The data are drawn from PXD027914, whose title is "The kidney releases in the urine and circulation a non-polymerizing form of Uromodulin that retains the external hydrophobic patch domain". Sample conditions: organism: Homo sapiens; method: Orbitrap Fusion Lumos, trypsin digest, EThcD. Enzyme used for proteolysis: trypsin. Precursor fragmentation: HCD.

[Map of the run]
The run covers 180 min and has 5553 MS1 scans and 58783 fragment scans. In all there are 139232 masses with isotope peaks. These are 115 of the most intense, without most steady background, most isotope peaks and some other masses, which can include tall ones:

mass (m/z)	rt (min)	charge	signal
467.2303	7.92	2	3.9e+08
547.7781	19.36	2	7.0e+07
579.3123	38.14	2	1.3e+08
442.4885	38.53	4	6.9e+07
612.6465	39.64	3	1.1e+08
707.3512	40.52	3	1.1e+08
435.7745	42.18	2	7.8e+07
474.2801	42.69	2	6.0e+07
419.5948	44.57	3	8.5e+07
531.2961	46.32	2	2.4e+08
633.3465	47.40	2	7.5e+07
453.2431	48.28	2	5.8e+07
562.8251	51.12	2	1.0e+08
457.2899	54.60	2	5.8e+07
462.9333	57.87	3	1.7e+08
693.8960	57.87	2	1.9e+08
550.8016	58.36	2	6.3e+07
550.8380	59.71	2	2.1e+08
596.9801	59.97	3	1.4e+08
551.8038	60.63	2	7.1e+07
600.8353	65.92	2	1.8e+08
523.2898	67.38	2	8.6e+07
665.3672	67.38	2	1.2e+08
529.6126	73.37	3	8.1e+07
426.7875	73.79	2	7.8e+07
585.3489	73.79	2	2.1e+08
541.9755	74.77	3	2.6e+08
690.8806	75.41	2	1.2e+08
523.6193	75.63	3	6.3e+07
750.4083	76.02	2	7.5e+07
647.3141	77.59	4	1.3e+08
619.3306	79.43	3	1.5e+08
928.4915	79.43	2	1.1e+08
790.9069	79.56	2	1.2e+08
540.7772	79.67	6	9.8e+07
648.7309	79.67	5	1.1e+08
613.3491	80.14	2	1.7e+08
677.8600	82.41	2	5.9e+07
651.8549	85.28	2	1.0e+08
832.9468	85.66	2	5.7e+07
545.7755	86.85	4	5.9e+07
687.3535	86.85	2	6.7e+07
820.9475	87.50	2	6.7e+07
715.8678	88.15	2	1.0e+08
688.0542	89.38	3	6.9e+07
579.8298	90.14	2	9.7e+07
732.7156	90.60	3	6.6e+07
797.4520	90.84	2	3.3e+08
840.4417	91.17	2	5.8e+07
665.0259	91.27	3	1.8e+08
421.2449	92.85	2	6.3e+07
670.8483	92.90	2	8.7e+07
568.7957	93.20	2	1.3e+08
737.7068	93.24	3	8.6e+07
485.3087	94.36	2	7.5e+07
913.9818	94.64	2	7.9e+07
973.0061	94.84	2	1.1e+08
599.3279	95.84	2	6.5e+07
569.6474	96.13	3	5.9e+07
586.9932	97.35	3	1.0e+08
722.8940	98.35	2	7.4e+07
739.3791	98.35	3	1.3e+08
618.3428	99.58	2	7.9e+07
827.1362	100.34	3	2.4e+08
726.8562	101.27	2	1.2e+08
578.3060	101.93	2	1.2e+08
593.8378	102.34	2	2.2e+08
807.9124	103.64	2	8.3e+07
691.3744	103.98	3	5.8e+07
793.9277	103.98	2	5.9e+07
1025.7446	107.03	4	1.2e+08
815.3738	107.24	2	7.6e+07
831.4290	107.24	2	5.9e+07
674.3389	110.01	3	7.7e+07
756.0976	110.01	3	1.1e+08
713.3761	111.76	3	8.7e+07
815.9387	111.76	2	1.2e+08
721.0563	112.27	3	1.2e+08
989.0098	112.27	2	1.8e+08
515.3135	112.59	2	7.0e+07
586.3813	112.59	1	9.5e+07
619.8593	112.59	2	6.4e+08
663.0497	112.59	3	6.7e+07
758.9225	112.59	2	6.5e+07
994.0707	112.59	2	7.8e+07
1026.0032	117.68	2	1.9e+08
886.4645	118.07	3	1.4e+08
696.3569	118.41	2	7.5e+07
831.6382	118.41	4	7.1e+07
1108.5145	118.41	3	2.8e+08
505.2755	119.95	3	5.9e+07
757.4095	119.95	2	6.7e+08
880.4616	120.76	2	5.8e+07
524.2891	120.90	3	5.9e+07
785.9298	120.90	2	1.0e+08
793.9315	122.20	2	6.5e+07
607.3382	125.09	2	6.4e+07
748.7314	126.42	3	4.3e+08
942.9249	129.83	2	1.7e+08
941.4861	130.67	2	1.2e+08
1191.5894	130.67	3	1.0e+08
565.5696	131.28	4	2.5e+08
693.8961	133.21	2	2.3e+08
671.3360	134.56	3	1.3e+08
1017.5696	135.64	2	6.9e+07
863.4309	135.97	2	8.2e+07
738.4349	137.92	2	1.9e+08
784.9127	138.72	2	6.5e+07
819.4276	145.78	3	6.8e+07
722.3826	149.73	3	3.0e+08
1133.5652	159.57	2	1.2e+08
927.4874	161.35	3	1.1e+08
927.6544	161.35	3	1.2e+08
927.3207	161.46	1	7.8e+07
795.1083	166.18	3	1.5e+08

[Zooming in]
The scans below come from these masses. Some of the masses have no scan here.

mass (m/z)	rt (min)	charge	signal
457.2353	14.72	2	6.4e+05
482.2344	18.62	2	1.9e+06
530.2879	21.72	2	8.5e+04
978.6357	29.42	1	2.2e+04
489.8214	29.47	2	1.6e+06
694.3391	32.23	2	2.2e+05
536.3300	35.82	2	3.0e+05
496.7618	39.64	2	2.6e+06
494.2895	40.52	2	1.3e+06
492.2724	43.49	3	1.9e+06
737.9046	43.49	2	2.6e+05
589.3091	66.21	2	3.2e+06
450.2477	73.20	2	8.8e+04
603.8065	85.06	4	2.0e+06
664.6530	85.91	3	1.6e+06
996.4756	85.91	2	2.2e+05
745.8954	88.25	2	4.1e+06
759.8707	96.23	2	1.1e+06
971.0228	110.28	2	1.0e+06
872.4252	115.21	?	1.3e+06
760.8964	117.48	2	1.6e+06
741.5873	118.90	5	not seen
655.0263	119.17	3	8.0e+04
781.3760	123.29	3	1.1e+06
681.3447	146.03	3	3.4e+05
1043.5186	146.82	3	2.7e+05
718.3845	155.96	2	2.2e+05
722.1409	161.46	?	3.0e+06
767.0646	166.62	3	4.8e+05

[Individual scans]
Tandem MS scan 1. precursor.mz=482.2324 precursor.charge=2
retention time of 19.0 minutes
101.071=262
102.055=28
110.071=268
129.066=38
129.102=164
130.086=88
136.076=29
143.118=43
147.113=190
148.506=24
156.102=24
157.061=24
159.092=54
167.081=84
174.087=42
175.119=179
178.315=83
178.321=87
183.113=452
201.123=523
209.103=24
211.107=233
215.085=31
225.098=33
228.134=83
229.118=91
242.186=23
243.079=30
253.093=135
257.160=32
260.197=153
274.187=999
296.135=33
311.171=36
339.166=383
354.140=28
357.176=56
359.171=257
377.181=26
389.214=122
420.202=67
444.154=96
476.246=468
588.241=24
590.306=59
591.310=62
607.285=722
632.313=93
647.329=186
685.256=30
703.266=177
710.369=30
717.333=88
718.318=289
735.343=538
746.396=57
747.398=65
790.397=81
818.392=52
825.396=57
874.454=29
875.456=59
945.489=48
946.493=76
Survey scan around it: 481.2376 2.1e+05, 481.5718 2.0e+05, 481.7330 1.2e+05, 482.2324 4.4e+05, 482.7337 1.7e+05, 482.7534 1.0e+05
Candidate: EVQMSDVR
Posterior probability: 0.99
Peak annotations: {"274.187": "y_2", "607.285": "y_5", "735.343": "y_6", "201.123": "a_2", "476.246": "y_4", "339.166": "b_3-18", "718.318": "y_6-17", "101.071": "immonium Q", "359.171": "y_6-18^2", "211.107": "b_2-18", "175.119": "y_1", "389.214": "y_3", "229.118": "b_2", "717.333": "y_6-18", "228.134": "internal VQ", "357.176": "b_3", "257.160": "y_2-17", "102.055": "a_1"}
Likely co-fragmented peptide: HDTSFDLK, 2+, precursor 481.73. Ions: y_1 147.113, b_2 253.093, y_2 260.197, b_3 354.140, b_5 588.241, b_6 703.266, y_6 710.369, y_7 825.396

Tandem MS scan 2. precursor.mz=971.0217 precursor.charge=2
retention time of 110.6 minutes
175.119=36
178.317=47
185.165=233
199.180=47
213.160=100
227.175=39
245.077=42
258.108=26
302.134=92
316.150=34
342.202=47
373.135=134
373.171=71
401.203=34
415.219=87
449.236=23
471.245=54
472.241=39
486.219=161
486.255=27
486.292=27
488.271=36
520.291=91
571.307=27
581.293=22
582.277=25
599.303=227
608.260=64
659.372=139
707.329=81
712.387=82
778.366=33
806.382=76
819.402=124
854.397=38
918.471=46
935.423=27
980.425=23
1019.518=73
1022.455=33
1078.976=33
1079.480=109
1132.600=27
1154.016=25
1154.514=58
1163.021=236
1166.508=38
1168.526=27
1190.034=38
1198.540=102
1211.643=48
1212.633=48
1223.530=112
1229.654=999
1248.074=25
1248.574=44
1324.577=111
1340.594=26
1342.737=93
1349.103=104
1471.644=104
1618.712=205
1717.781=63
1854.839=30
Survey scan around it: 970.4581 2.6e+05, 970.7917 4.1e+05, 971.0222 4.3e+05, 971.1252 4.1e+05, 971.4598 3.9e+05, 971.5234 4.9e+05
Candidate: IIDEQIPLTVC[Carbamidomethyl]PLSNTK
Posterior probability: 0.75
Other contenders: LIDEQIPLTVC[Carbamidomethyl]PLSNTK - 0.25
The I/L forms fit the peaks equally well.
Peak annotations under the best match: {"1229.654": "y_11", "599.303": "b_5", "486.219": "internal IDEQ", "659.372": "y_6", "373.135": "internal DEQ", "819.402": "y_7", "1342.737": "y_12", "712.387": "b_6", "1019.518": "y_9", "471.245": "b_4", "1212.633": "y_11-17", "1211.643": "y_11-18", "199.180": "a_2", "342.202": "b_3", "918.471": "y_8", "245.077": "internal DE", "227.175": "b_2", "571.307": "a_5", "1132.600": "y_10", "258.108": "internal EQ", "582.277": "b_5-17", "449.236": "y_4", "581.293": "b_5-18"}
Likely co-fragmented peptide: VISDVAPAGMNHVFFTGSGSEGNDTMLR, 3+, precursor 970.46. Ions: y_1 175.119, b_2 213.160, b_4 415.219, y_4 520.291, y_7 806.382, y_8 935.423, y_9 1022.455, y_10 1079.480, y_11 1166.508, y_12 1223.530, y_13 1324.577, y_14 1471.644, y_15 1618.712, y_16 1717.781, y_17 1854.839

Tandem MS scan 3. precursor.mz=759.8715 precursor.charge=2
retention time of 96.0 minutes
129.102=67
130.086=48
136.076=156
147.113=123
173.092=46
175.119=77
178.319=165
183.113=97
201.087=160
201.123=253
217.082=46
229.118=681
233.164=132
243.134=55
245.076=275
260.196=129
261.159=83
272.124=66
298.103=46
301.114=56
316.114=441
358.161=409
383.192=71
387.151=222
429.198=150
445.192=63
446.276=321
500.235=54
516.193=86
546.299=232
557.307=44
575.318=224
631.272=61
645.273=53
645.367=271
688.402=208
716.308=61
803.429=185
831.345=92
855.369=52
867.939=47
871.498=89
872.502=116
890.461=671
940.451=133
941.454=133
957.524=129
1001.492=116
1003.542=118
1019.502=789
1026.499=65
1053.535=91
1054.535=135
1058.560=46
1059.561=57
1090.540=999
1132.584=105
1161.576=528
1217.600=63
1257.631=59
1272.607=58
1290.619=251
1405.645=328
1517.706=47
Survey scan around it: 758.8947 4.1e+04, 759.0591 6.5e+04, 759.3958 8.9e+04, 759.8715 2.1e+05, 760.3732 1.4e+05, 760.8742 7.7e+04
Candidate: IDEAAESDIEWLK
Posterior probability: 0.99
Peak annotations: {"1090.540": "y_9", "1019.502": "y_8", "229.118": "b_2", "890.461": "y_7", "1161.576": "y_10", "316.114": "internal DEA", "358.161": "b_3", "1405.645": "y_12", "446.276": "y_3", "245.076": "internal DE", "201.123": "a_2", "1290.619": "y_11", "575.318": "y_4", "387.151": "internal DEAA", "688.402": "y_5", "803.429": "y_6", "201.087": "internal EA", "429.198": "b_4", "260.196": "y_2", "147.113": "y_1", "1001.492": "y_8-18", "129.102": "y_1-18", "272.124": "internal EAA", "445.192": "internal ESDI", "716.308": "b_7", "1272.607": "y_11-18", "243.134": "internal IE", "500.235": "b_5", "130.086": "y_1-17", "298.103": "internal DEA-18", "217.082": "internal ES", "173.092": "internal EA-28", "557.307": "y_4-18"}

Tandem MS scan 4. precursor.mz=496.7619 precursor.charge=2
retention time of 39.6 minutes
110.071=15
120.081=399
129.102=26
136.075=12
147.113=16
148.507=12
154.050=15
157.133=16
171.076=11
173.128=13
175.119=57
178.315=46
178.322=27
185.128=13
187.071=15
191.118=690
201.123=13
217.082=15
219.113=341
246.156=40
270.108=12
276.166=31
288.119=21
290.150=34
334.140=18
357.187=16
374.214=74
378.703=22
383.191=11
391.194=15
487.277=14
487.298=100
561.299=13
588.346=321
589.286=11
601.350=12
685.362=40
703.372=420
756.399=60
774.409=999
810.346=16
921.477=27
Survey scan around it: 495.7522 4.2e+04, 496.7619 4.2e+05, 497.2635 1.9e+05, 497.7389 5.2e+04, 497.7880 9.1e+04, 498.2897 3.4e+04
Candidate: AFADTLQAR
Posterior probability: 0.99
Peak annotations: {"774.409": "y_7", "191.118": "a_2", "703.372": "y_6", "120.081": "immonium F", "219.113": "b_2", "588.346": "y_5", "487.298": "y_4", "374.214": "y_3", "756.399": "y_7-18", "175.119": "y_1", "685.362": "y_6-18", "246.156": "y_2", "290.150": "b_3", "921.477": "y_8", "378.703": "y_7-18^2", "288.119": "internal ADT", "334.140": "internal FAD", "357.187": "y_3-17", "217.082": "internal DT", "187.071": "internal AD", "270.108": "internal ADT-18"}

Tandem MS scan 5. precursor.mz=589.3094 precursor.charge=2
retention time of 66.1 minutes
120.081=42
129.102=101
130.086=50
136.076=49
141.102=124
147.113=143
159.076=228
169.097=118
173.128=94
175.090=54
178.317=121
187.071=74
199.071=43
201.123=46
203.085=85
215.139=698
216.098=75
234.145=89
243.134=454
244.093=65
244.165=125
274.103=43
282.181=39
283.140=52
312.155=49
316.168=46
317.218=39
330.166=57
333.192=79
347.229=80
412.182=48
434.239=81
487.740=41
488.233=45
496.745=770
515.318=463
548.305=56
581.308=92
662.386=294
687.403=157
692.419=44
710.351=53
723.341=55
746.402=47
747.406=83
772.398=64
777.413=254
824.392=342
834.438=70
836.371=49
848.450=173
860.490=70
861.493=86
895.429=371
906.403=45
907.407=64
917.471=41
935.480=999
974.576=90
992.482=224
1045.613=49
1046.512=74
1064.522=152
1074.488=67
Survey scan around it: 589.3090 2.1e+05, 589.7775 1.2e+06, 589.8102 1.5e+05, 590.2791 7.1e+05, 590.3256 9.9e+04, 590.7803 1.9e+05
Candidate: LESADFPALSK
Posterior probability: 0.99
Peak annotations: {"935.480": "y_9", "215.139": "a_2", "515.318": "y_5", "243.134": "b_2", "662.386": "y_6", "777.413": "y_7", "159.076": "internal SA", "848.450": "y_8", "1064.522": "y_10", "147.113": "y_1", "141.102": "internal PA-28", "169.097": "internal PA", "129.102": "y_1-18", "173.128": "internal LS-28", "234.145": "y_2", "347.229": "y_3", "1046.512": "y_10-18", "330.166": "b_3", "130.086": "y_1-17", "312.155": "b_3-18", "316.168": "internal FPA", "201.123": "internal LS", "274.103": "internal SAD", "120.081": "immonium F", "917.471": "y_9-18", "282.181": "internal PAL"}
Likely co-fragmented peptide: DAPANEFTWK, 2+, precursor 589.78. Ions: b_2 187.071, y_2 333.192, y_3 434.239, y_4 581.308, y_5 710.351, y_6 824.392, y_7 895.429, y_8 992.482

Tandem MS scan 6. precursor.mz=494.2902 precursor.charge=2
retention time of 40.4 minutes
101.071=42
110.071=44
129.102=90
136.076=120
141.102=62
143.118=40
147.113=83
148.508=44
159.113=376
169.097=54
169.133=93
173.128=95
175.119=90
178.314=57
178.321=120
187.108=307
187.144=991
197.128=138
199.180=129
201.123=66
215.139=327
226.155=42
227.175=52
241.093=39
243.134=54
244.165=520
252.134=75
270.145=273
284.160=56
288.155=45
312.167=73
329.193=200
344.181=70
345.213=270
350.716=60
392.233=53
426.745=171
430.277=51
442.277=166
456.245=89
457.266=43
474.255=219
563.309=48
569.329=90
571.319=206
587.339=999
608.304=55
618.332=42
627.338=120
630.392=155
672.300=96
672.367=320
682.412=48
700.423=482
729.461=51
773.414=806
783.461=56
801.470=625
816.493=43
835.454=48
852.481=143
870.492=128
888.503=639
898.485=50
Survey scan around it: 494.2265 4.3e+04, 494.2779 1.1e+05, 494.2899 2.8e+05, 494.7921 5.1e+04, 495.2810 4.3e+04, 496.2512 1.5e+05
Candidate: VSTILETPK
Posterior probability: 0.99
Peak annotations: {"587.339": "y_5", "187.144": "internal TI-28", "888.503": "y_8", "801.470": "y_7", "244.165": "y_2", "700.423": "y_6", "159.113": "a_2", "215.139": "internal TI", "187.108": "b_2", "270.145": "b_3-18", "345.213": "y_3", "474.255": "y_4", "197.128": "internal TI-18", "199.180": "internal IL-28", "870.492": "y_8-18", "129.102": "y_1-18", "569.329": "y_5-18", "456.245": "y_4-18", "147.113": "y_1", "344.181": "internal LET", "350.716": "y_6^2", "783.461": "y_7-18", "243.134": "internal LE", "169.097": "b_2-18", "392.233": "y_7-18^2", "227.175": "internal IL", "682.412": "y_6-18", "288.155": "b_3", "457.266": "internal TILE", "226.155": "y_2-18"}

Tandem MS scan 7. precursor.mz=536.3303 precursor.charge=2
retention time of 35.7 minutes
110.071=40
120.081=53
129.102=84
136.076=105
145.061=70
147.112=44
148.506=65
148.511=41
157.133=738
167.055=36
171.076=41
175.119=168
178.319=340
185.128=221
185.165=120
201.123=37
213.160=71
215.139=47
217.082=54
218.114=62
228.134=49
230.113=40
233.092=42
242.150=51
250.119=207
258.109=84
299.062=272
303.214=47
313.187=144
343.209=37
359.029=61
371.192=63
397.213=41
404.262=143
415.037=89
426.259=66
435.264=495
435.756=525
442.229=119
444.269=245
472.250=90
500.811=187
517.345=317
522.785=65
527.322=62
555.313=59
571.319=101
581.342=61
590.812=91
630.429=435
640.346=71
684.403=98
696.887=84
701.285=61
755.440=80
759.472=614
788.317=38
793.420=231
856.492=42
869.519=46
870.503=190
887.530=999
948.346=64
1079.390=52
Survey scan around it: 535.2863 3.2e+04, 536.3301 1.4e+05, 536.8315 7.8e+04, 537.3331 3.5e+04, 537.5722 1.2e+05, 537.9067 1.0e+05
Candidate: AIQELLTKR
Posterior probability: 0.99
Peak annotations: {"887.530": "y_7", "157.133": "a_2", "759.472": "y_6", "435.756": "y_7-17^2", "435.264": "y_7-18^2", "630.429": "y_5", "517.345": "y_4", "444.269": "y_7^2", "185.128": "b_2", "870.503": "y_7-17", "500.811": "y_8^2", "175.119": "y_1", "313.187": "b_3", "404.262": "y_3", "442.229": "b_4", "258.109": "internal QE", "371.192": "internal IQE", "527.322": "precursor-18^2", "555.313": "b_5", "242.150": "internal IQ", "303.214": "y_2", "215.139": "internal LT", "869.519": "y_7-18", "230.113": "internal QE-28"}

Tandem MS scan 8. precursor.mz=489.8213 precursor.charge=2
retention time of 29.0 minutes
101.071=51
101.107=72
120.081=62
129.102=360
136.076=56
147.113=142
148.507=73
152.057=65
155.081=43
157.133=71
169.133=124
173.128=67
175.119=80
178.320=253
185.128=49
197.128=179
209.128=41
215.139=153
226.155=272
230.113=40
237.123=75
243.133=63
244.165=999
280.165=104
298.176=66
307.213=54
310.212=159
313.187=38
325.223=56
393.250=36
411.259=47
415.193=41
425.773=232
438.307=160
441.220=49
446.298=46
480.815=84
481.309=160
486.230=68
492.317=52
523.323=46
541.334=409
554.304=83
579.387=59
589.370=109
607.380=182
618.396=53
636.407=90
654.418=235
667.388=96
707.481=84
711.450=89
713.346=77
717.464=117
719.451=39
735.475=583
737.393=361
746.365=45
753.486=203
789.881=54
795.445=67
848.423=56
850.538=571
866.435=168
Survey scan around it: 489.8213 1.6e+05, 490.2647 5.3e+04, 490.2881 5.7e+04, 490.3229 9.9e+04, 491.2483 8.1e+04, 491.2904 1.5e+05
Candidate: KPVLPTVPK
Posterior probability: 0.99
Peak annotations: {"244.165": "y_2", "735.475": "b_7", "850.538": "y_8", "541.334": "y_5", "129.102": "y_1-18", "226.155": "b_2", "654.418": "y_6", "425.773": "y_8^2", "753.486": "y_7", "607.380": "internal PVLPTV", "197.128": "internal PV", "438.307": "b_4", "481.309": "precursor-17^2", "310.212": "internal PVL", "147.113": "y_1", "169.133": "internal PV-28", "717.464": "b_7-18", "280.165": "internal PTV-18", "636.407": "b_6", "707.481": "a_7", "480.815": "precursor-18^2", "101.107": "a_1", "298.176": "internal PTV", "325.223": "b_3", "307.213": "b_3-18", "618.396": "b_6-18", "411.259": "internal VLPT", "523.323": "y_5-18", "209.128": "b_2-17"}

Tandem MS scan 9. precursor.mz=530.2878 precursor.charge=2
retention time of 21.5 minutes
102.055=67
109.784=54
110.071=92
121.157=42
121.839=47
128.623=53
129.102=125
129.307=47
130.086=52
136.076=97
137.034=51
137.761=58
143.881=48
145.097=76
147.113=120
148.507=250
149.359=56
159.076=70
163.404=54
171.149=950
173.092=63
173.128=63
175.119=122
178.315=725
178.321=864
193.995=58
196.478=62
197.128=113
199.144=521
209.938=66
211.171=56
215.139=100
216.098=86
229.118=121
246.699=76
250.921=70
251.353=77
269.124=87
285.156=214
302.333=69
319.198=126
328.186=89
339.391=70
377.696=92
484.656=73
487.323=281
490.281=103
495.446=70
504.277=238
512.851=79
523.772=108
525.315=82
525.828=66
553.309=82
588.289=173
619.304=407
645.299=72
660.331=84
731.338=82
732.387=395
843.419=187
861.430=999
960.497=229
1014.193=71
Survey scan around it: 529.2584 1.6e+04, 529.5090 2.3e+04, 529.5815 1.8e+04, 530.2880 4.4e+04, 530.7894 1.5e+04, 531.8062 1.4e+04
Candidate: VVEIDGQTAK
Posterior probability: 0.99
Peak annotations: {"861.430": "y_8", "171.149": "a_2", "199.144": "b_2", "619.304": "y_6", "732.387": "y_7", "504.277": "y_5", "960.497": "y_9", "843.419": "y_8-18", "319.198": "y_3", "129.102": "y_1-18", "229.118": "internal VE", "147.113": "y_1", "328.186": "b_3", "145.097": "internal TA-28", "102.055": "immonium E", "173.092": "internal TA", "130.086": "y_1-17"}

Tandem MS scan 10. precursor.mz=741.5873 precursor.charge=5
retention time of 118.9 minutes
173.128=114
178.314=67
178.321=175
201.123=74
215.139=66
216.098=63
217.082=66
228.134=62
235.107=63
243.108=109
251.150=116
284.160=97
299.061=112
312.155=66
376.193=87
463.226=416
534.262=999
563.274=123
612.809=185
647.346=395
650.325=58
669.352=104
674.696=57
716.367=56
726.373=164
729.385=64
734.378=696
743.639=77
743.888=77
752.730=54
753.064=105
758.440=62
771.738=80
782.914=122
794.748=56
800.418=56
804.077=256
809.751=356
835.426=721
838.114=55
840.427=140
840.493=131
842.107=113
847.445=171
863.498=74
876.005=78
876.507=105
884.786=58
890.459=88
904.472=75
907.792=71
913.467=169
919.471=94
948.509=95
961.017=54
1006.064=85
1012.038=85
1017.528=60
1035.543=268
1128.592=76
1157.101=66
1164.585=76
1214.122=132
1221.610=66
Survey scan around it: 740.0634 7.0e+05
Candidate: HLIQHTEHEVLNLDKLTYAGNLESLTSIASNSR
Posterior probability: 0.99
Peak annotations: {"534.262": "y_5", "835.426": "y_8", "734.378": "y_7", "463.226": "y_4", "647.346": "y_6", "809.751": "b_21^3", "1035.543": "y_10", "612.809": "b_10^2", "847.445": "b_22^3", "726.373": "b_12^2", "840.427": "b_14^2", "1214.122": "b_21^2", "563.274": "b_9^2", "782.914": "b_13^2", "251.150": "b_2", "173.128": "internal SL-28", "243.108": "internal AGN", "753.064": "b_19^3+i", "669.352": "b_11^2", "948.509": "y_9", "919.471": "b_24^3", "890.459": "b_23^3", "376.193": "y_3", "771.738": "b_20^3", "1164.585": "y_11", "1128.592": "b_19^2", "904.472": "b_15^2", "201.123": "internal SL", "217.082": "internal ES", "215.139": "internal LT", "1157.101": "b_20^2", "235.107": "internal YA", "228.134": "internal LN", "1017.528": "y_10-18", "674.696": "b_17^3", "716.367": "y_7-18", "961.017": "b_16^2", "752.730": "b_19^3"}

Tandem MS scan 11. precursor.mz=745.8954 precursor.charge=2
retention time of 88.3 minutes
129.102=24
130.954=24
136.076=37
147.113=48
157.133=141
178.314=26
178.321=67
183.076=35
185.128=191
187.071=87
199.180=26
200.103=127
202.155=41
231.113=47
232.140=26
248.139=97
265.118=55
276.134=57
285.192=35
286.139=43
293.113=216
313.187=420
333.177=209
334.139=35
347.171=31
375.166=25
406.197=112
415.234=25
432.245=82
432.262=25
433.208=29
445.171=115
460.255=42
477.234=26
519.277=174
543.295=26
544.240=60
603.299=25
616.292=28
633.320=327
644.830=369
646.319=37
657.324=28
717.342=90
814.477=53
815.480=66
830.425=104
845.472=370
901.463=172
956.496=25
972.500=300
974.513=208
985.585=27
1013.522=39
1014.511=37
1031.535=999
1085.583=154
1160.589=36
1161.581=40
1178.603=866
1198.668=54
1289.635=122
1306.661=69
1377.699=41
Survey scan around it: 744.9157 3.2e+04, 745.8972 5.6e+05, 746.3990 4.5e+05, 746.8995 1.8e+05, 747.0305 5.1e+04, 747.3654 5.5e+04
Candidate: LAQFGEVLNSVGEK
Posterior probability: 0.95
Peak annotations: {"1031.535": "y_10", "1178.603": "y_11", "313.187": "b_3", "845.472": "y_8", "644.830": "y_12-18^2", "633.320": "y_6", "333.177": "y_3", "974.513": "y_9", "185.128": "b_2", "519.277": "y_5", "157.133": "a_2", "200.103": "internal AQ", "1289.635": "y_12-17", "248.139": "internal QF-28", "187.071": "internal GE", "432.245": "y_4", "1306.661": "y_12", "276.134": "internal QF", "147.113": "y_1", "286.139": "internal GEV", "460.255": "b_4", "1377.699": "y_13", "1161.581": "y_11-17", "1013.522": "y_10-18", "646.319": "b_6", "1014.511": "y_10-17", "1160.589": "y_11-18", "285.192": "a_3", "334.139": "internal FGE", "347.171": "internal AQF", "433.208": "internal FGEV", "616.292": "y_6-17", "956.496": "y_9-18", "432.262": "a_4", "129.102": "y_1-18"}

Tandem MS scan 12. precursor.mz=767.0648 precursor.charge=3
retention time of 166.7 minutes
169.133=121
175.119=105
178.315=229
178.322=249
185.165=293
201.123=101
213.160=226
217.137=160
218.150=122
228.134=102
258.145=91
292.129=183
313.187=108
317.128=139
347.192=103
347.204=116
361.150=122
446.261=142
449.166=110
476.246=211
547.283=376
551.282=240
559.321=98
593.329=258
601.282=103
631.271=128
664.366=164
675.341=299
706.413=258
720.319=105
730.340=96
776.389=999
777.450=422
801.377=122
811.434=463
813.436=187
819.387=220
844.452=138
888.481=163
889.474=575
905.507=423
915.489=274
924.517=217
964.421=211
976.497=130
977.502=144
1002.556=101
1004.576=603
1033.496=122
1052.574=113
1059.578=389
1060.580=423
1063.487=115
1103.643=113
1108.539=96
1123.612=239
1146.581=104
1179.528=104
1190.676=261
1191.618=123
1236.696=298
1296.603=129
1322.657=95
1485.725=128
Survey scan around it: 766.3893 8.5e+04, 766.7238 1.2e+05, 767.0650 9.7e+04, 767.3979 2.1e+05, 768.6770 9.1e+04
Candidate: IMDGSFANQVLAQIFLFEQK
Posterior probability: 0.90
Peak annotations: {"811.434": "y_6", "1236.696": "y_10", "551.282": "y_4", "1123.612": "y_9", "924.517": "y_7", "964.421": "b_9", "292.129": "internal GSF", "664.366": "y_5", "217.137": "a_2", "1063.487": "b_10", "1052.574": "y_8", "313.187": "internal LAQ", "258.145": "y_2-17"}
Likely co-fragmented peptide: IVTDNGIVYMMGLLTQAEATR, 3+, precursor 766.06. Ions: y_1 175.119, b_2 213.160, y_3 347.204, y_4 476.246, y_5 547.283, y_6 675.341, y_7 776.389, y_8 889.474, y_9 1002.556, y_10 1059.578

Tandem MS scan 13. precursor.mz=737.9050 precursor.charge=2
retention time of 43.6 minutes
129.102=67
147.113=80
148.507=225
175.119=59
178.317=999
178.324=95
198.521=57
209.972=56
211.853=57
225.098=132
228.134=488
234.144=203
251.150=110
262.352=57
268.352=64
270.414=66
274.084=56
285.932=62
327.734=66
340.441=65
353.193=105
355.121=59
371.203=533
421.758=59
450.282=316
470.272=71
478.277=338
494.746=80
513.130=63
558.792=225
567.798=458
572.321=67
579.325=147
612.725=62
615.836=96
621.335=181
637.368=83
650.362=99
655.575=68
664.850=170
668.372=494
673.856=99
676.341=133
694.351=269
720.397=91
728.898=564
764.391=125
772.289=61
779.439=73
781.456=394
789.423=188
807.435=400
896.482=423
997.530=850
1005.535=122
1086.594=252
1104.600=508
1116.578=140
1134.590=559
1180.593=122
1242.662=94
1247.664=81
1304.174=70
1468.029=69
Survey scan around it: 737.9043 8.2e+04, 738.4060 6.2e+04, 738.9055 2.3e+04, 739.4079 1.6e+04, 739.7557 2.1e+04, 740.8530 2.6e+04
Candidate: GGLLHTDLPTVHSK
Posterior probability: 0.99
Peak annotations: {"997.530": "y_9", "728.898": "precursor-18^2", "1134.590": "y_10", "371.203": "y_3", "1104.600": "b_11", "668.372": "y_6", "228.134": "b_3", "567.798": "y_10^2", "896.482": "y_8", "807.435": "b_8", "781.456": "y_7", "478.277": "b_5", "450.282": "a_5", "694.351": "b_7", "1086.594": "b_11-18", "558.792": "y_10-18^2", "234.144": "y_2", "789.423": "b_8-18", "621.335": "b_12^2", "664.850": "b_13^2", "579.325": "b_6", "1116.578": "y_10-18", "676.341": "b_7-18", "225.098": "internal HS", "1005.535": "b_10", "251.150": "internal LH", "353.193": "y_3-18", "650.362": "y_6-18", "1247.664": "y_11", "147.113": "y_1", "779.439": "a_8", "470.272": "y_4", "129.102": "y_1-18"}

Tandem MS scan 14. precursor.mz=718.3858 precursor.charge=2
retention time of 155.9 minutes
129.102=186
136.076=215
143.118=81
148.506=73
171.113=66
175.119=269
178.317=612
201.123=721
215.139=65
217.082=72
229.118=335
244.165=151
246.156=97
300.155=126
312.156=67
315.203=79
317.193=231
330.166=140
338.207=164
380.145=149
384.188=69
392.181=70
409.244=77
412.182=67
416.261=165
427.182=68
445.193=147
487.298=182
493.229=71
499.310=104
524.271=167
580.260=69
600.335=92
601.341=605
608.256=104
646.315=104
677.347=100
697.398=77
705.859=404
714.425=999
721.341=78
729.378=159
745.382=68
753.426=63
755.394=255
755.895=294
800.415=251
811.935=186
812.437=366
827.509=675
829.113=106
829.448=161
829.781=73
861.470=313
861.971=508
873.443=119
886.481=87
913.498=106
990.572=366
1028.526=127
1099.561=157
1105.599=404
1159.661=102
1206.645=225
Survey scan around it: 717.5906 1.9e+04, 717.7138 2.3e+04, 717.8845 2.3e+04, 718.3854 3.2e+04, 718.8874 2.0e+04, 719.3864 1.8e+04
Candidate: DLTDYLLNAVAAR selected as M+1
Posterior probability: 0.50
Other contenders: DLTDYILNAVAAR selected as M+1 - 0.50
The I/L forms fit the peaks equally well.
Peak annotations under the best match: {"714.425": "y_7", "201.123": "a_2", "827.509": "y_8", "601.341": "y_6", "1105.599": "y_10", "990.572": "y_9", "229.118": "b_2", "175.119": "y_1", "317.193": "y_3", "1206.645": "y_11", "136.076": "immonium Y", "487.298": "y_5", "416.261": "y_4", "380.145": "internal TDY", "445.193": "b_4", "330.166": "b_3", "608.256": "b_5", "246.156": "y_2", "143.118": "internal AV-28", "721.341": "b_6", "697.398": "y_7-17", "217.082": "internal TD", "493.229": "internal LTDY", "392.181": "internal DYL", "580.260": "a_5", "427.182": "b_4-18", "312.156": "b_3-18", "171.113": "internal AV", "215.139": "internal LT"}

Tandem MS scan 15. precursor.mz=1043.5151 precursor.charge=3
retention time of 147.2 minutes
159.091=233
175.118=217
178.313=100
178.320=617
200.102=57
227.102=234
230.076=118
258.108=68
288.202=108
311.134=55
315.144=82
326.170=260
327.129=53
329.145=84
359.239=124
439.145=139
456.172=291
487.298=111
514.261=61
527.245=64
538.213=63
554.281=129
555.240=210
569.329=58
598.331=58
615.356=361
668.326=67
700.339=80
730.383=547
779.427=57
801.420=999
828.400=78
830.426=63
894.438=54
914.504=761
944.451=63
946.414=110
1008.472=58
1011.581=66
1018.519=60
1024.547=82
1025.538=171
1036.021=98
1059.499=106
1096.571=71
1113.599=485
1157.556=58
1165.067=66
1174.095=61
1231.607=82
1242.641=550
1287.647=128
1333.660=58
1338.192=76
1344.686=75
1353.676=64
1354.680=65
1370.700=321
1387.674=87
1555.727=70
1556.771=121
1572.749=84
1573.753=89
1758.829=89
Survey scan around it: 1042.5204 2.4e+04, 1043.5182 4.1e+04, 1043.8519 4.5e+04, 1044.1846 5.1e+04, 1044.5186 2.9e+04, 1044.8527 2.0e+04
Candidate: DNPEVLDYLKAENAWQEAQLADQQALR
Posterior probability: 0.99
Peak annotations: {"801.420": "y_7", "914.504": "y_8", "1242.641": "y_11", "730.383": "y_6", "1113.599": "y_10", "615.356": "y_5", "1370.700": "y_12", "456.172": "b_4", "326.170": "internal PEV", "227.102": "internal PE", "159.091": "immonium W", "175.118": "y_1", "555.240": "b_5", "1025.538": "y_9-17", "439.145": "b_4-17", "554.281": "internal PEVLD", "1287.647": "y_22^2", "359.239": "y_3", "1556.771": "y_13", "230.076": "b_2", "487.298": "y_4", "946.414": "b_8", "288.202": "y_2", "1059.499": "b_9", "1573.753": "b_14+i", "1758.829": "b_15", "1387.674": "b_12", "1572.749": "b_14", "329.145": "internal QEA", "1024.547": "y_9-18", "315.144": "internal WQ", "1096.571": "y_10-17", "1555.727": "b_14-17", "258.108": "internal QE", "668.326": "b_6", "1354.680": "y_12-17+i", "1353.676": "y_12-17", "527.245": "a_5", "538.213": "b_5-17", "1008.472": "b_17^2", "598.331": "y_5-17", "200.102": "internal AQ", "311.134": "internal QEA-18", "327.129": "b_3"}

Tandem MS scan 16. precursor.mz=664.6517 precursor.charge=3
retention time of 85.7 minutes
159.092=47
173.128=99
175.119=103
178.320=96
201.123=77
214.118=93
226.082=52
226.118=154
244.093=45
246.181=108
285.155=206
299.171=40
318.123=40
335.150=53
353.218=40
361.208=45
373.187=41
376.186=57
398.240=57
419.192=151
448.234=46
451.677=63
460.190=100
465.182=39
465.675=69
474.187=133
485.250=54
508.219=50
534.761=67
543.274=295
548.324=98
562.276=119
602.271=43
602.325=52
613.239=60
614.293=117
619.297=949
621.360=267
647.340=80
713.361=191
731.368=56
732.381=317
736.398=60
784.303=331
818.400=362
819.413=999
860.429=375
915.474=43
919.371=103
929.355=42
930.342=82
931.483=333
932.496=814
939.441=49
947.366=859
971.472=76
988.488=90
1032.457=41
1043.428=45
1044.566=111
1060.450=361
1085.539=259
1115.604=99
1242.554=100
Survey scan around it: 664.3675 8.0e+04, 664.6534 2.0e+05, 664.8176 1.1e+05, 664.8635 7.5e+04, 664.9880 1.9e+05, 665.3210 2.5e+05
Candidate: TMHNEGNYIISLGNLC[Carbamidomethyl]R
Posterior probability: 0.99
Peak annotations: {"819.413": "y_7", "619.297": "y_5", "947.366": "b_8", "932.496": "y_8", "1060.450": "b_9", "784.303": "b_7", "732.381": "y_6", "285.155": "internal LGN", "474.187": "b_8^2", "562.276": "y_4", "175.119": "y_1", "919.371": "a_8", "1242.554": "b_11-18", "173.128": "internal IS-28", "930.342": "b_8-17", "201.123": "internal IS", "465.675": "b_8-17^2", "613.239": "b_5", "398.240": "internal LGNL", "335.150": "y_2", "226.082": "internal NE-18", "448.234": "y_3", "244.093": "internal NE", "1043.428": "b_9-17", "915.474": "y_8-17", "602.271": "y_5-17", "929.355": "b_8-18", "1032.457": "a_9", "318.123": "y_2-17", "465.182": "b_8-18^2"}

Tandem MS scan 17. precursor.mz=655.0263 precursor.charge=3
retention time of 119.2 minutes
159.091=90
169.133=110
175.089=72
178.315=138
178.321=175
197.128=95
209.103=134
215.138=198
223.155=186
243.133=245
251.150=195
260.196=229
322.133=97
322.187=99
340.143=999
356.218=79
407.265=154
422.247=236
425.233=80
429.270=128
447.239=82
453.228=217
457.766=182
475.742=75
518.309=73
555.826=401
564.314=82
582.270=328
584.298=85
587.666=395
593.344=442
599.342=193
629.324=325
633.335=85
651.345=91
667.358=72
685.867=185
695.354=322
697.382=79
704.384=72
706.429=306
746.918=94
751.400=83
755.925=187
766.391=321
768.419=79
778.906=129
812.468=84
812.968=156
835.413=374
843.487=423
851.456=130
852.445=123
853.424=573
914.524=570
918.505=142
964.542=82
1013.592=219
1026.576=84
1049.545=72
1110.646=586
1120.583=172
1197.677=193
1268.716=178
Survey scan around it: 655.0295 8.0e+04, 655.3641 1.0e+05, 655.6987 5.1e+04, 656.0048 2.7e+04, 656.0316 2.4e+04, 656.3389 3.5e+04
Candidate: MAHIELASPVAHIWFLK
Posterior probability: 0.99
Peak annotations: {"340.143": "b_3", "1110.646": "y_9", "853.424": "b_8", "914.524": "y_7", "593.344": "y_4", "843.487": "y_6", "555.826": "y_9^2", "587.666": "y_15^3", "835.413": "b_8-18", "582.270": "b_5", "629.324": "b_12^2", "695.354": "b_6", "766.391": "b_7", "706.429": "y_5", "243.133": "internal IE", "422.247": "y_6^2", "260.196": "y_2", "1013.592": "y_8", "453.228": "b_4", "215.138": "internal IE-28", "251.150": "internal HI", "599.342": "y_10^2", "1197.677": "y_10", "755.925": "y_13^2", "223.155": "internal HI-28", "685.867": "b_13^2", "457.766": "y_7^2", "1268.716": "y_11", "1120.583": "b_11", "812.968": "y_14^2+i", "407.265": "y_3", "209.103": "internal AH", "778.906": "b_14^2", "852.445": "b_15^2", "169.133": "internal PV-28", "322.187": "internal AHI", "322.133": "b_3-18", "197.128": "internal PV", "746.918": "y_13-18^2", "159.091": "immonium W", "584.298": "internal HIWF", "812.468": "y_14^2", "447.239": "internal IWF", "425.233": "a_4", "356.218": "internal IEL", "475.742": "b_9^2", "518.309": "internal PVAHI", "1049.545": "b_10", "175.089": "a_2", "704.384": "internal PVAHIW", "667.358": "a_6"}

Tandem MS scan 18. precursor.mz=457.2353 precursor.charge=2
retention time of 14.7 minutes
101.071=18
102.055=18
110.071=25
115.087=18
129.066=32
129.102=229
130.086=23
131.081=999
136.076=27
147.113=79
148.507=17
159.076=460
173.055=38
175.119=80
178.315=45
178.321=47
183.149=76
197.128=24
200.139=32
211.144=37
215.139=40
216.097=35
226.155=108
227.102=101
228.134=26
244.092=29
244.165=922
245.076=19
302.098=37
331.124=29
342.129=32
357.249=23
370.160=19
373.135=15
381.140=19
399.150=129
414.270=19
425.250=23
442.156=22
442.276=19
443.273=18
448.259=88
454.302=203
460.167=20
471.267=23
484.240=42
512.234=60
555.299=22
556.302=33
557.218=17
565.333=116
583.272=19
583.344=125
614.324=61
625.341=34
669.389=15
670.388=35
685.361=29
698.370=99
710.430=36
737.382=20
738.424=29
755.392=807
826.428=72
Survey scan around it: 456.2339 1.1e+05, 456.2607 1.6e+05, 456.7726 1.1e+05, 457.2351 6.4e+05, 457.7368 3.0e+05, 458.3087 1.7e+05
Candidate: SAGDEPIPK
Posterior probability: 0.99
Peak annotations: {"131.081": "a_2", "244.165": "y_2", "755.392": "y_7", "159.076": "b_2", "129.102": "y_1-18", "454.302": "y_4", "399.150": "internal GDEP", "583.344": "y_5", "565.333": "y_5-18", "226.155": "y_2-18", "227.102": "internal EP", "698.370": "y_6", "147.113": "y_1", "183.149": "internal PI-28", "826.428": "y_8", "173.055": "internal GD", "211.144": "internal PI", "302.098": "internal GDE", "216.097": "b_3", "129.066": "internal AG", "342.129": "internal DEP", "331.124": "b_4", "244.092": "internal AGD", "130.086": "y_1-17", "357.249": "y_3", "442.156": "b_5-18", "460.167": "b_5", "737.382": "y_7-18", "245.076": "internal DE", "102.055": "immonium E", "101.071": "internal AG-28", "557.218": "b_6", "373.135": "internal AGDE"}

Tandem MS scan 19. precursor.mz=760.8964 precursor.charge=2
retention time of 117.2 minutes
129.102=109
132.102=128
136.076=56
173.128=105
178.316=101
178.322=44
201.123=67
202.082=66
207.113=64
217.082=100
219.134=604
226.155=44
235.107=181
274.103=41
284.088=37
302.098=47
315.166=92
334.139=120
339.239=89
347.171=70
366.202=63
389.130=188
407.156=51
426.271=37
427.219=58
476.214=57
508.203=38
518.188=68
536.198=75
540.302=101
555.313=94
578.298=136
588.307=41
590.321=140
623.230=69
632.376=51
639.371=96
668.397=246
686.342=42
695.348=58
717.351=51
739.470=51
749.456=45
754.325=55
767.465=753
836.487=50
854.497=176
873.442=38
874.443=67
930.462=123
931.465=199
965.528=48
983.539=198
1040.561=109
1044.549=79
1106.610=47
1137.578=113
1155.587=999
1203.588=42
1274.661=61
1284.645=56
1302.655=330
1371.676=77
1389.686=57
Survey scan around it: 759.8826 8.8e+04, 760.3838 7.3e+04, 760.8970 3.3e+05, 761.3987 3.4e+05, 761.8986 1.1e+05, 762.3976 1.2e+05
Candidate: KPLSELVSEGDFSL
Posterior probability: 0.99
Peak annotations: {"1155.587": "b_11", "767.465": "b_7", "219.134": "y_2", "1302.655": "b_12", "668.397": "b_6", "983.539": "b_9", "389.130": "internal SEGD", "235.107": "internal FS", "854.497": "b_8", "578.298": "b_11^2", "132.102": "y_1", "1137.578": "b_11-18", "1040.561": "b_10", "540.302": "internal PLSEL", "217.082": "internal SE", "639.371": "internal PLSELV", "555.313": "b_5", "339.239": "b_3", "1371.676": "b_13-18", "201.123": "y_2-18", "207.113": "internal FS-28", "366.202": "y_3", "1274.661": "a_12", "427.219": "internal PLSE", "695.348": "b_13^2", "1389.686": "b_13", "1284.645": "b_12-18", "754.325": "y_7", "739.470": "a_7", "407.156": "internal GDFS", "836.487": "b_8-18", "965.528": "b_9-18", "302.098": "internal EGD", "749.456": "b_7-18", "226.155": "b_2", "686.342": "b_13-18^2", "274.103": "internal SEG", "284.088": "internal EGD-18", "426.271": "b_4"}

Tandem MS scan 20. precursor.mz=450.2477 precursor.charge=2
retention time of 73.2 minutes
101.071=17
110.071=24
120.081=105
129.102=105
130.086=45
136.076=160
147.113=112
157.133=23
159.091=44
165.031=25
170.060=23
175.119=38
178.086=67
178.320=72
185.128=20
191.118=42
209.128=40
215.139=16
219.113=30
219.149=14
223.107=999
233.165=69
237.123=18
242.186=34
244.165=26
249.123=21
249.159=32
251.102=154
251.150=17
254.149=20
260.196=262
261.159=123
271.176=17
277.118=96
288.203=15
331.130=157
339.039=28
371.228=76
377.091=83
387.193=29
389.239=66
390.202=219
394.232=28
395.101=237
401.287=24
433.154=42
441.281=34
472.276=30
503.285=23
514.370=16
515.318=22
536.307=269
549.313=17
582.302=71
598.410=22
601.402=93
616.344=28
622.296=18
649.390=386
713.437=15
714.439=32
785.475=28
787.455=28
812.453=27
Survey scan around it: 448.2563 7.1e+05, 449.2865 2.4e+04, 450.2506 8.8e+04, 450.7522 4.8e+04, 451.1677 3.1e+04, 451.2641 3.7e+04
Candidate: SYIFELK
Posterior probability: 0.95
Peak annotations: {"223.107": "a_2", "649.390": "y_5", "536.307": "y_4", "260.196": "y_2", "390.202": "internal IFE", "136.076": "immonium Y", "251.102": "b_2", "261.159": "internal IF", "147.113": "y_1", "120.081": "immonium F", "129.102": "y_1-18", "277.118": "internal FE", "371.228": "y_3-18", "233.165": "internal IF-28", "389.239": "y_3", "130.086": "y_1-17", "242.186": "y_2-18", "812.453": "y_6", "503.285": "internal IFEL", "249.123": "internal FE-28"}

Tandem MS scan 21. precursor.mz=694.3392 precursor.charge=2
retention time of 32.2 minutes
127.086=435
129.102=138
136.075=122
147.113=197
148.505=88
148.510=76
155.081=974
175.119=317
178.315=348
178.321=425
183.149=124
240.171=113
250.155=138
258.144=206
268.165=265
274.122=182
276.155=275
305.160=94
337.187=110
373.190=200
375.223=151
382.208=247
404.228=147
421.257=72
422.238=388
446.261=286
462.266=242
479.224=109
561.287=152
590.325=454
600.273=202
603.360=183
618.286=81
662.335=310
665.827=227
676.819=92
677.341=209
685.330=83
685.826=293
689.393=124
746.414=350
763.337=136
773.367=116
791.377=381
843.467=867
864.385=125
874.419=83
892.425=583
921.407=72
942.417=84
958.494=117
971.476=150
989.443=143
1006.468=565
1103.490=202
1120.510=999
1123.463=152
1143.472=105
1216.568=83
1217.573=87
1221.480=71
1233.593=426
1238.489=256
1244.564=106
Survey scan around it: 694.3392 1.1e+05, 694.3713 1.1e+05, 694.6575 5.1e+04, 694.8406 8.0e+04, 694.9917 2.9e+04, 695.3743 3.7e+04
Candidate: GPLNNTETDAVEK
Posterior probability: 0.99
Peak annotations: {"1120.510": "y_10", "155.081": "b_2", "892.425": "y_8", "1006.468": "y_9", "127.086": "a_2", "1233.593": "y_11", "791.377": "y_7", "662.335": "y_6", "685.826": "precursor-17^2", "446.261": "y_4", "276.155": "y_2", "268.165": "b_3", "382.208": "b_4", "665.827": "y_12^2", "258.144": "y_2-18", "1103.490": "y_10-17", "147.113": "y_1", "561.287": "y_5", "375.223": "y_3", "989.443": "y_9-17", "250.155": "b_3-18", "129.102": "y_1-18", "773.367": "y_7-18", "240.171": "a_3", "479.224": "b_5-17", "1217.573": "y_11-17+i", "942.417": "b_9", "1216.568": "y_11-17", "685.330": "precursor-18^2", "874.419": "y_8-18"}

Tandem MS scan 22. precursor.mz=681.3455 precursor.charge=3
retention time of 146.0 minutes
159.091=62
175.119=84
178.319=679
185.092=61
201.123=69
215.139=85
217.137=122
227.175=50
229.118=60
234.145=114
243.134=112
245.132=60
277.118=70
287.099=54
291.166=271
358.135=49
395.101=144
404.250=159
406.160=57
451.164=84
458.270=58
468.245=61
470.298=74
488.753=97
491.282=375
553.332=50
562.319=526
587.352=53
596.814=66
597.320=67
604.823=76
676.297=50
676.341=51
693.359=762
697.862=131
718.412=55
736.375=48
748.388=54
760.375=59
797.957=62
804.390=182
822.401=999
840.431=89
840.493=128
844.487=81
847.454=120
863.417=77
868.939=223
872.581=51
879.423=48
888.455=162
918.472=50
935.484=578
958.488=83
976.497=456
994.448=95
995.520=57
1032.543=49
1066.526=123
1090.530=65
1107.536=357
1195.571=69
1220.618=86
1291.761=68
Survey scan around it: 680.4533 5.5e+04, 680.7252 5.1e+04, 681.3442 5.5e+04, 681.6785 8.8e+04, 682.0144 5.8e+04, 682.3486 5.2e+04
Candidate: LDKITFEEMLEMASLGSK
Posterior probability: 0.99
Peak annotations: {"822.401": "y_8", "693.359": "y_7", "935.484": "y_9", "562.319": "y_6", "976.497": "b_8", "491.282": "y_5", "1107.536": "b_9", "291.166": "y_3", "804.390": "y_8-18", "404.250": "y_4", "1066.526": "y_10", "217.137": "internal ML-28", "847.454": "b_7", "234.145": "y_2", "243.134": "internal LE", "488.753": "b_8^2", "1220.618": "b_10", "215.139": "internal IT", "958.488": "b_8-18", "470.298": "b_4", "277.118": "internal FE", "1195.571": "y_11", "201.123": "a_2", "468.245": "y_9^2", "229.118": "b_2", "245.132": "internal ML", "406.160": "internal FEE", "718.412": "b_6", "553.332": "b_5-18"}

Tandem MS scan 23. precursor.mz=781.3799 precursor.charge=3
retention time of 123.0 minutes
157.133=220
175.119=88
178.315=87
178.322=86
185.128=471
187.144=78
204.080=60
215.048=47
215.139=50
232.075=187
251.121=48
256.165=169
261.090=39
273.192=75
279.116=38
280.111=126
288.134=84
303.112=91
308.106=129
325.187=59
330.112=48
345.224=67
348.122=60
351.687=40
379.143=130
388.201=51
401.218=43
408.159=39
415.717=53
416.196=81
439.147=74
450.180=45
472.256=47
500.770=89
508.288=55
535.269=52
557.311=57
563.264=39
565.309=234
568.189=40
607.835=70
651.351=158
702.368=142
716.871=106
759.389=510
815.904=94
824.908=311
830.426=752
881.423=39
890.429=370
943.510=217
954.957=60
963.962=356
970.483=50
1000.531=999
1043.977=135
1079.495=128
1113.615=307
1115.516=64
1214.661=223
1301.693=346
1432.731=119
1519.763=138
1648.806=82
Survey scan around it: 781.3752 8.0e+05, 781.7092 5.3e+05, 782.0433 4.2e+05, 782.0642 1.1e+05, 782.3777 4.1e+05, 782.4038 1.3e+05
Candidate: LAAC[Carbamidomethyl]FMESMSTLGIAGHGYGIR
Posterior probability: 0.90
Peak annotations: {"1000.531": "y_10", "830.426": "y_8", "759.389": "y_7", "185.128": "b_2", "890.429": "y_17^2", "963.962": "y_18^2", "1301.693": "y_13", "824.908": "y_16^2", "1113.615": "y_11", "565.309": "y_5", "1214.661": "y_12", "157.133": "a_2", "943.510": "y_9", "232.075": "internal AC[Carbamidomethyl]", "256.165": "b_3", "651.351": "y_13^2", "702.368": "y_6", "1519.763": "y_15", "1043.977": "y_19^2", "379.143": "internal AC[Carbamidomethyl]F", "308.106": "internal C[Carbamidomethyl]F", "1079.495": "y_20^2", "280.111": "internal C[Carbamidomethyl]F-28", "1432.731": "y_14", "716.871": "y_14^2", "815.904": "y_16-18^2", "303.112": "internal AAC[Carbamidomethyl]", "500.770": "y_10^2", "175.119": "y_1", "1648.806": "y_16", "416.196": "b_4", "187.144": "internal TL-28", "439.147": "internal C[Carbamidomethyl]FM", "607.835": "y_12^2", "345.224": "y_3", "954.957": "y_18-18^2", "204.080": "internal AC[Carbamidomethyl]-28", "348.122": "internal MES", "557.311": "y_11^2", "508.288": "y_4", "415.717": "y_8^2", "535.269": "a_5", "388.201": "a_4", "215.139": "internal TL", "251.121": "internal FM-28", "330.112": "internal MES-18", "472.256": "y_9^2", "450.180": "internal AAC[Carbamidomethyl]F", "351.687": "y_6^2", "568.189": "internal C[Carbamidomethyl]FME", "563.264": "b_5", "881.423": "y_17-18^2", "261.090": "internal ME", "408.159": "internal FME", "279.116": "internal FM"}

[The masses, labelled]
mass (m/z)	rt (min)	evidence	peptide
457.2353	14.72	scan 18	SAGDEPIPK
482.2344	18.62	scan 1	EVQMSDVR
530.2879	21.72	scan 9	VVEIDGQTAK
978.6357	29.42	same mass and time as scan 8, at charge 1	KPVLPTVPK
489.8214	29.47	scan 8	KPVLPTVPK
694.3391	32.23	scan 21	GPLNNTETDAVEK
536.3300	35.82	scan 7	AIQELLTKR
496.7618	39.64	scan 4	AFADTLQAR
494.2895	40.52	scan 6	VSTILETPK
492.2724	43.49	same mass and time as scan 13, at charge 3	GGLLHTDLPTVHSK
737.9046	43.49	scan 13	GGLLHTDLPTVHSK
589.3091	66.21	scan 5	LESADFPALSK
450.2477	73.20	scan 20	SYIFELK
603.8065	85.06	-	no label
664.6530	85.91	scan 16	TMHNEGNYIISLGNLC[Carbamidomethyl]R
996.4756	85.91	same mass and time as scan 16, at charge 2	TMHNEGNYIISLGNLC[Carbamidomethyl]R
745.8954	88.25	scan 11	LAQFGEVLNSVGEK
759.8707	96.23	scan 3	IDEAAESDIEWLK
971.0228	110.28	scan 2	IIDEQIPLTVC[Carbamidomethyl]PLSNTK (I or L uncertain)
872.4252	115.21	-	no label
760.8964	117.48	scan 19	KPLSELVSEGDFSL
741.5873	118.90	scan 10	HLIQHTEHEVLNLDKLTYAGNLESLTSIASNSR
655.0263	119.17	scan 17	MAHIELASPVAHIWFLK
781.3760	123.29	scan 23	LAAC[Carbamidomethyl]FMESMSTLGIAGHGYGIR
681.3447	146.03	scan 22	LDKITFEEMLEMASLGSK
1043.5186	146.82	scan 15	DNPEVLDYLKAENAWQEAQLADQQALR
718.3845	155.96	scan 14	DLTDYLLNAVAAR selected as M+1 (I or L uncertain)
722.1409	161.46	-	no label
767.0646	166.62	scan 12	IMDGSFANQVLAQIFLFEQK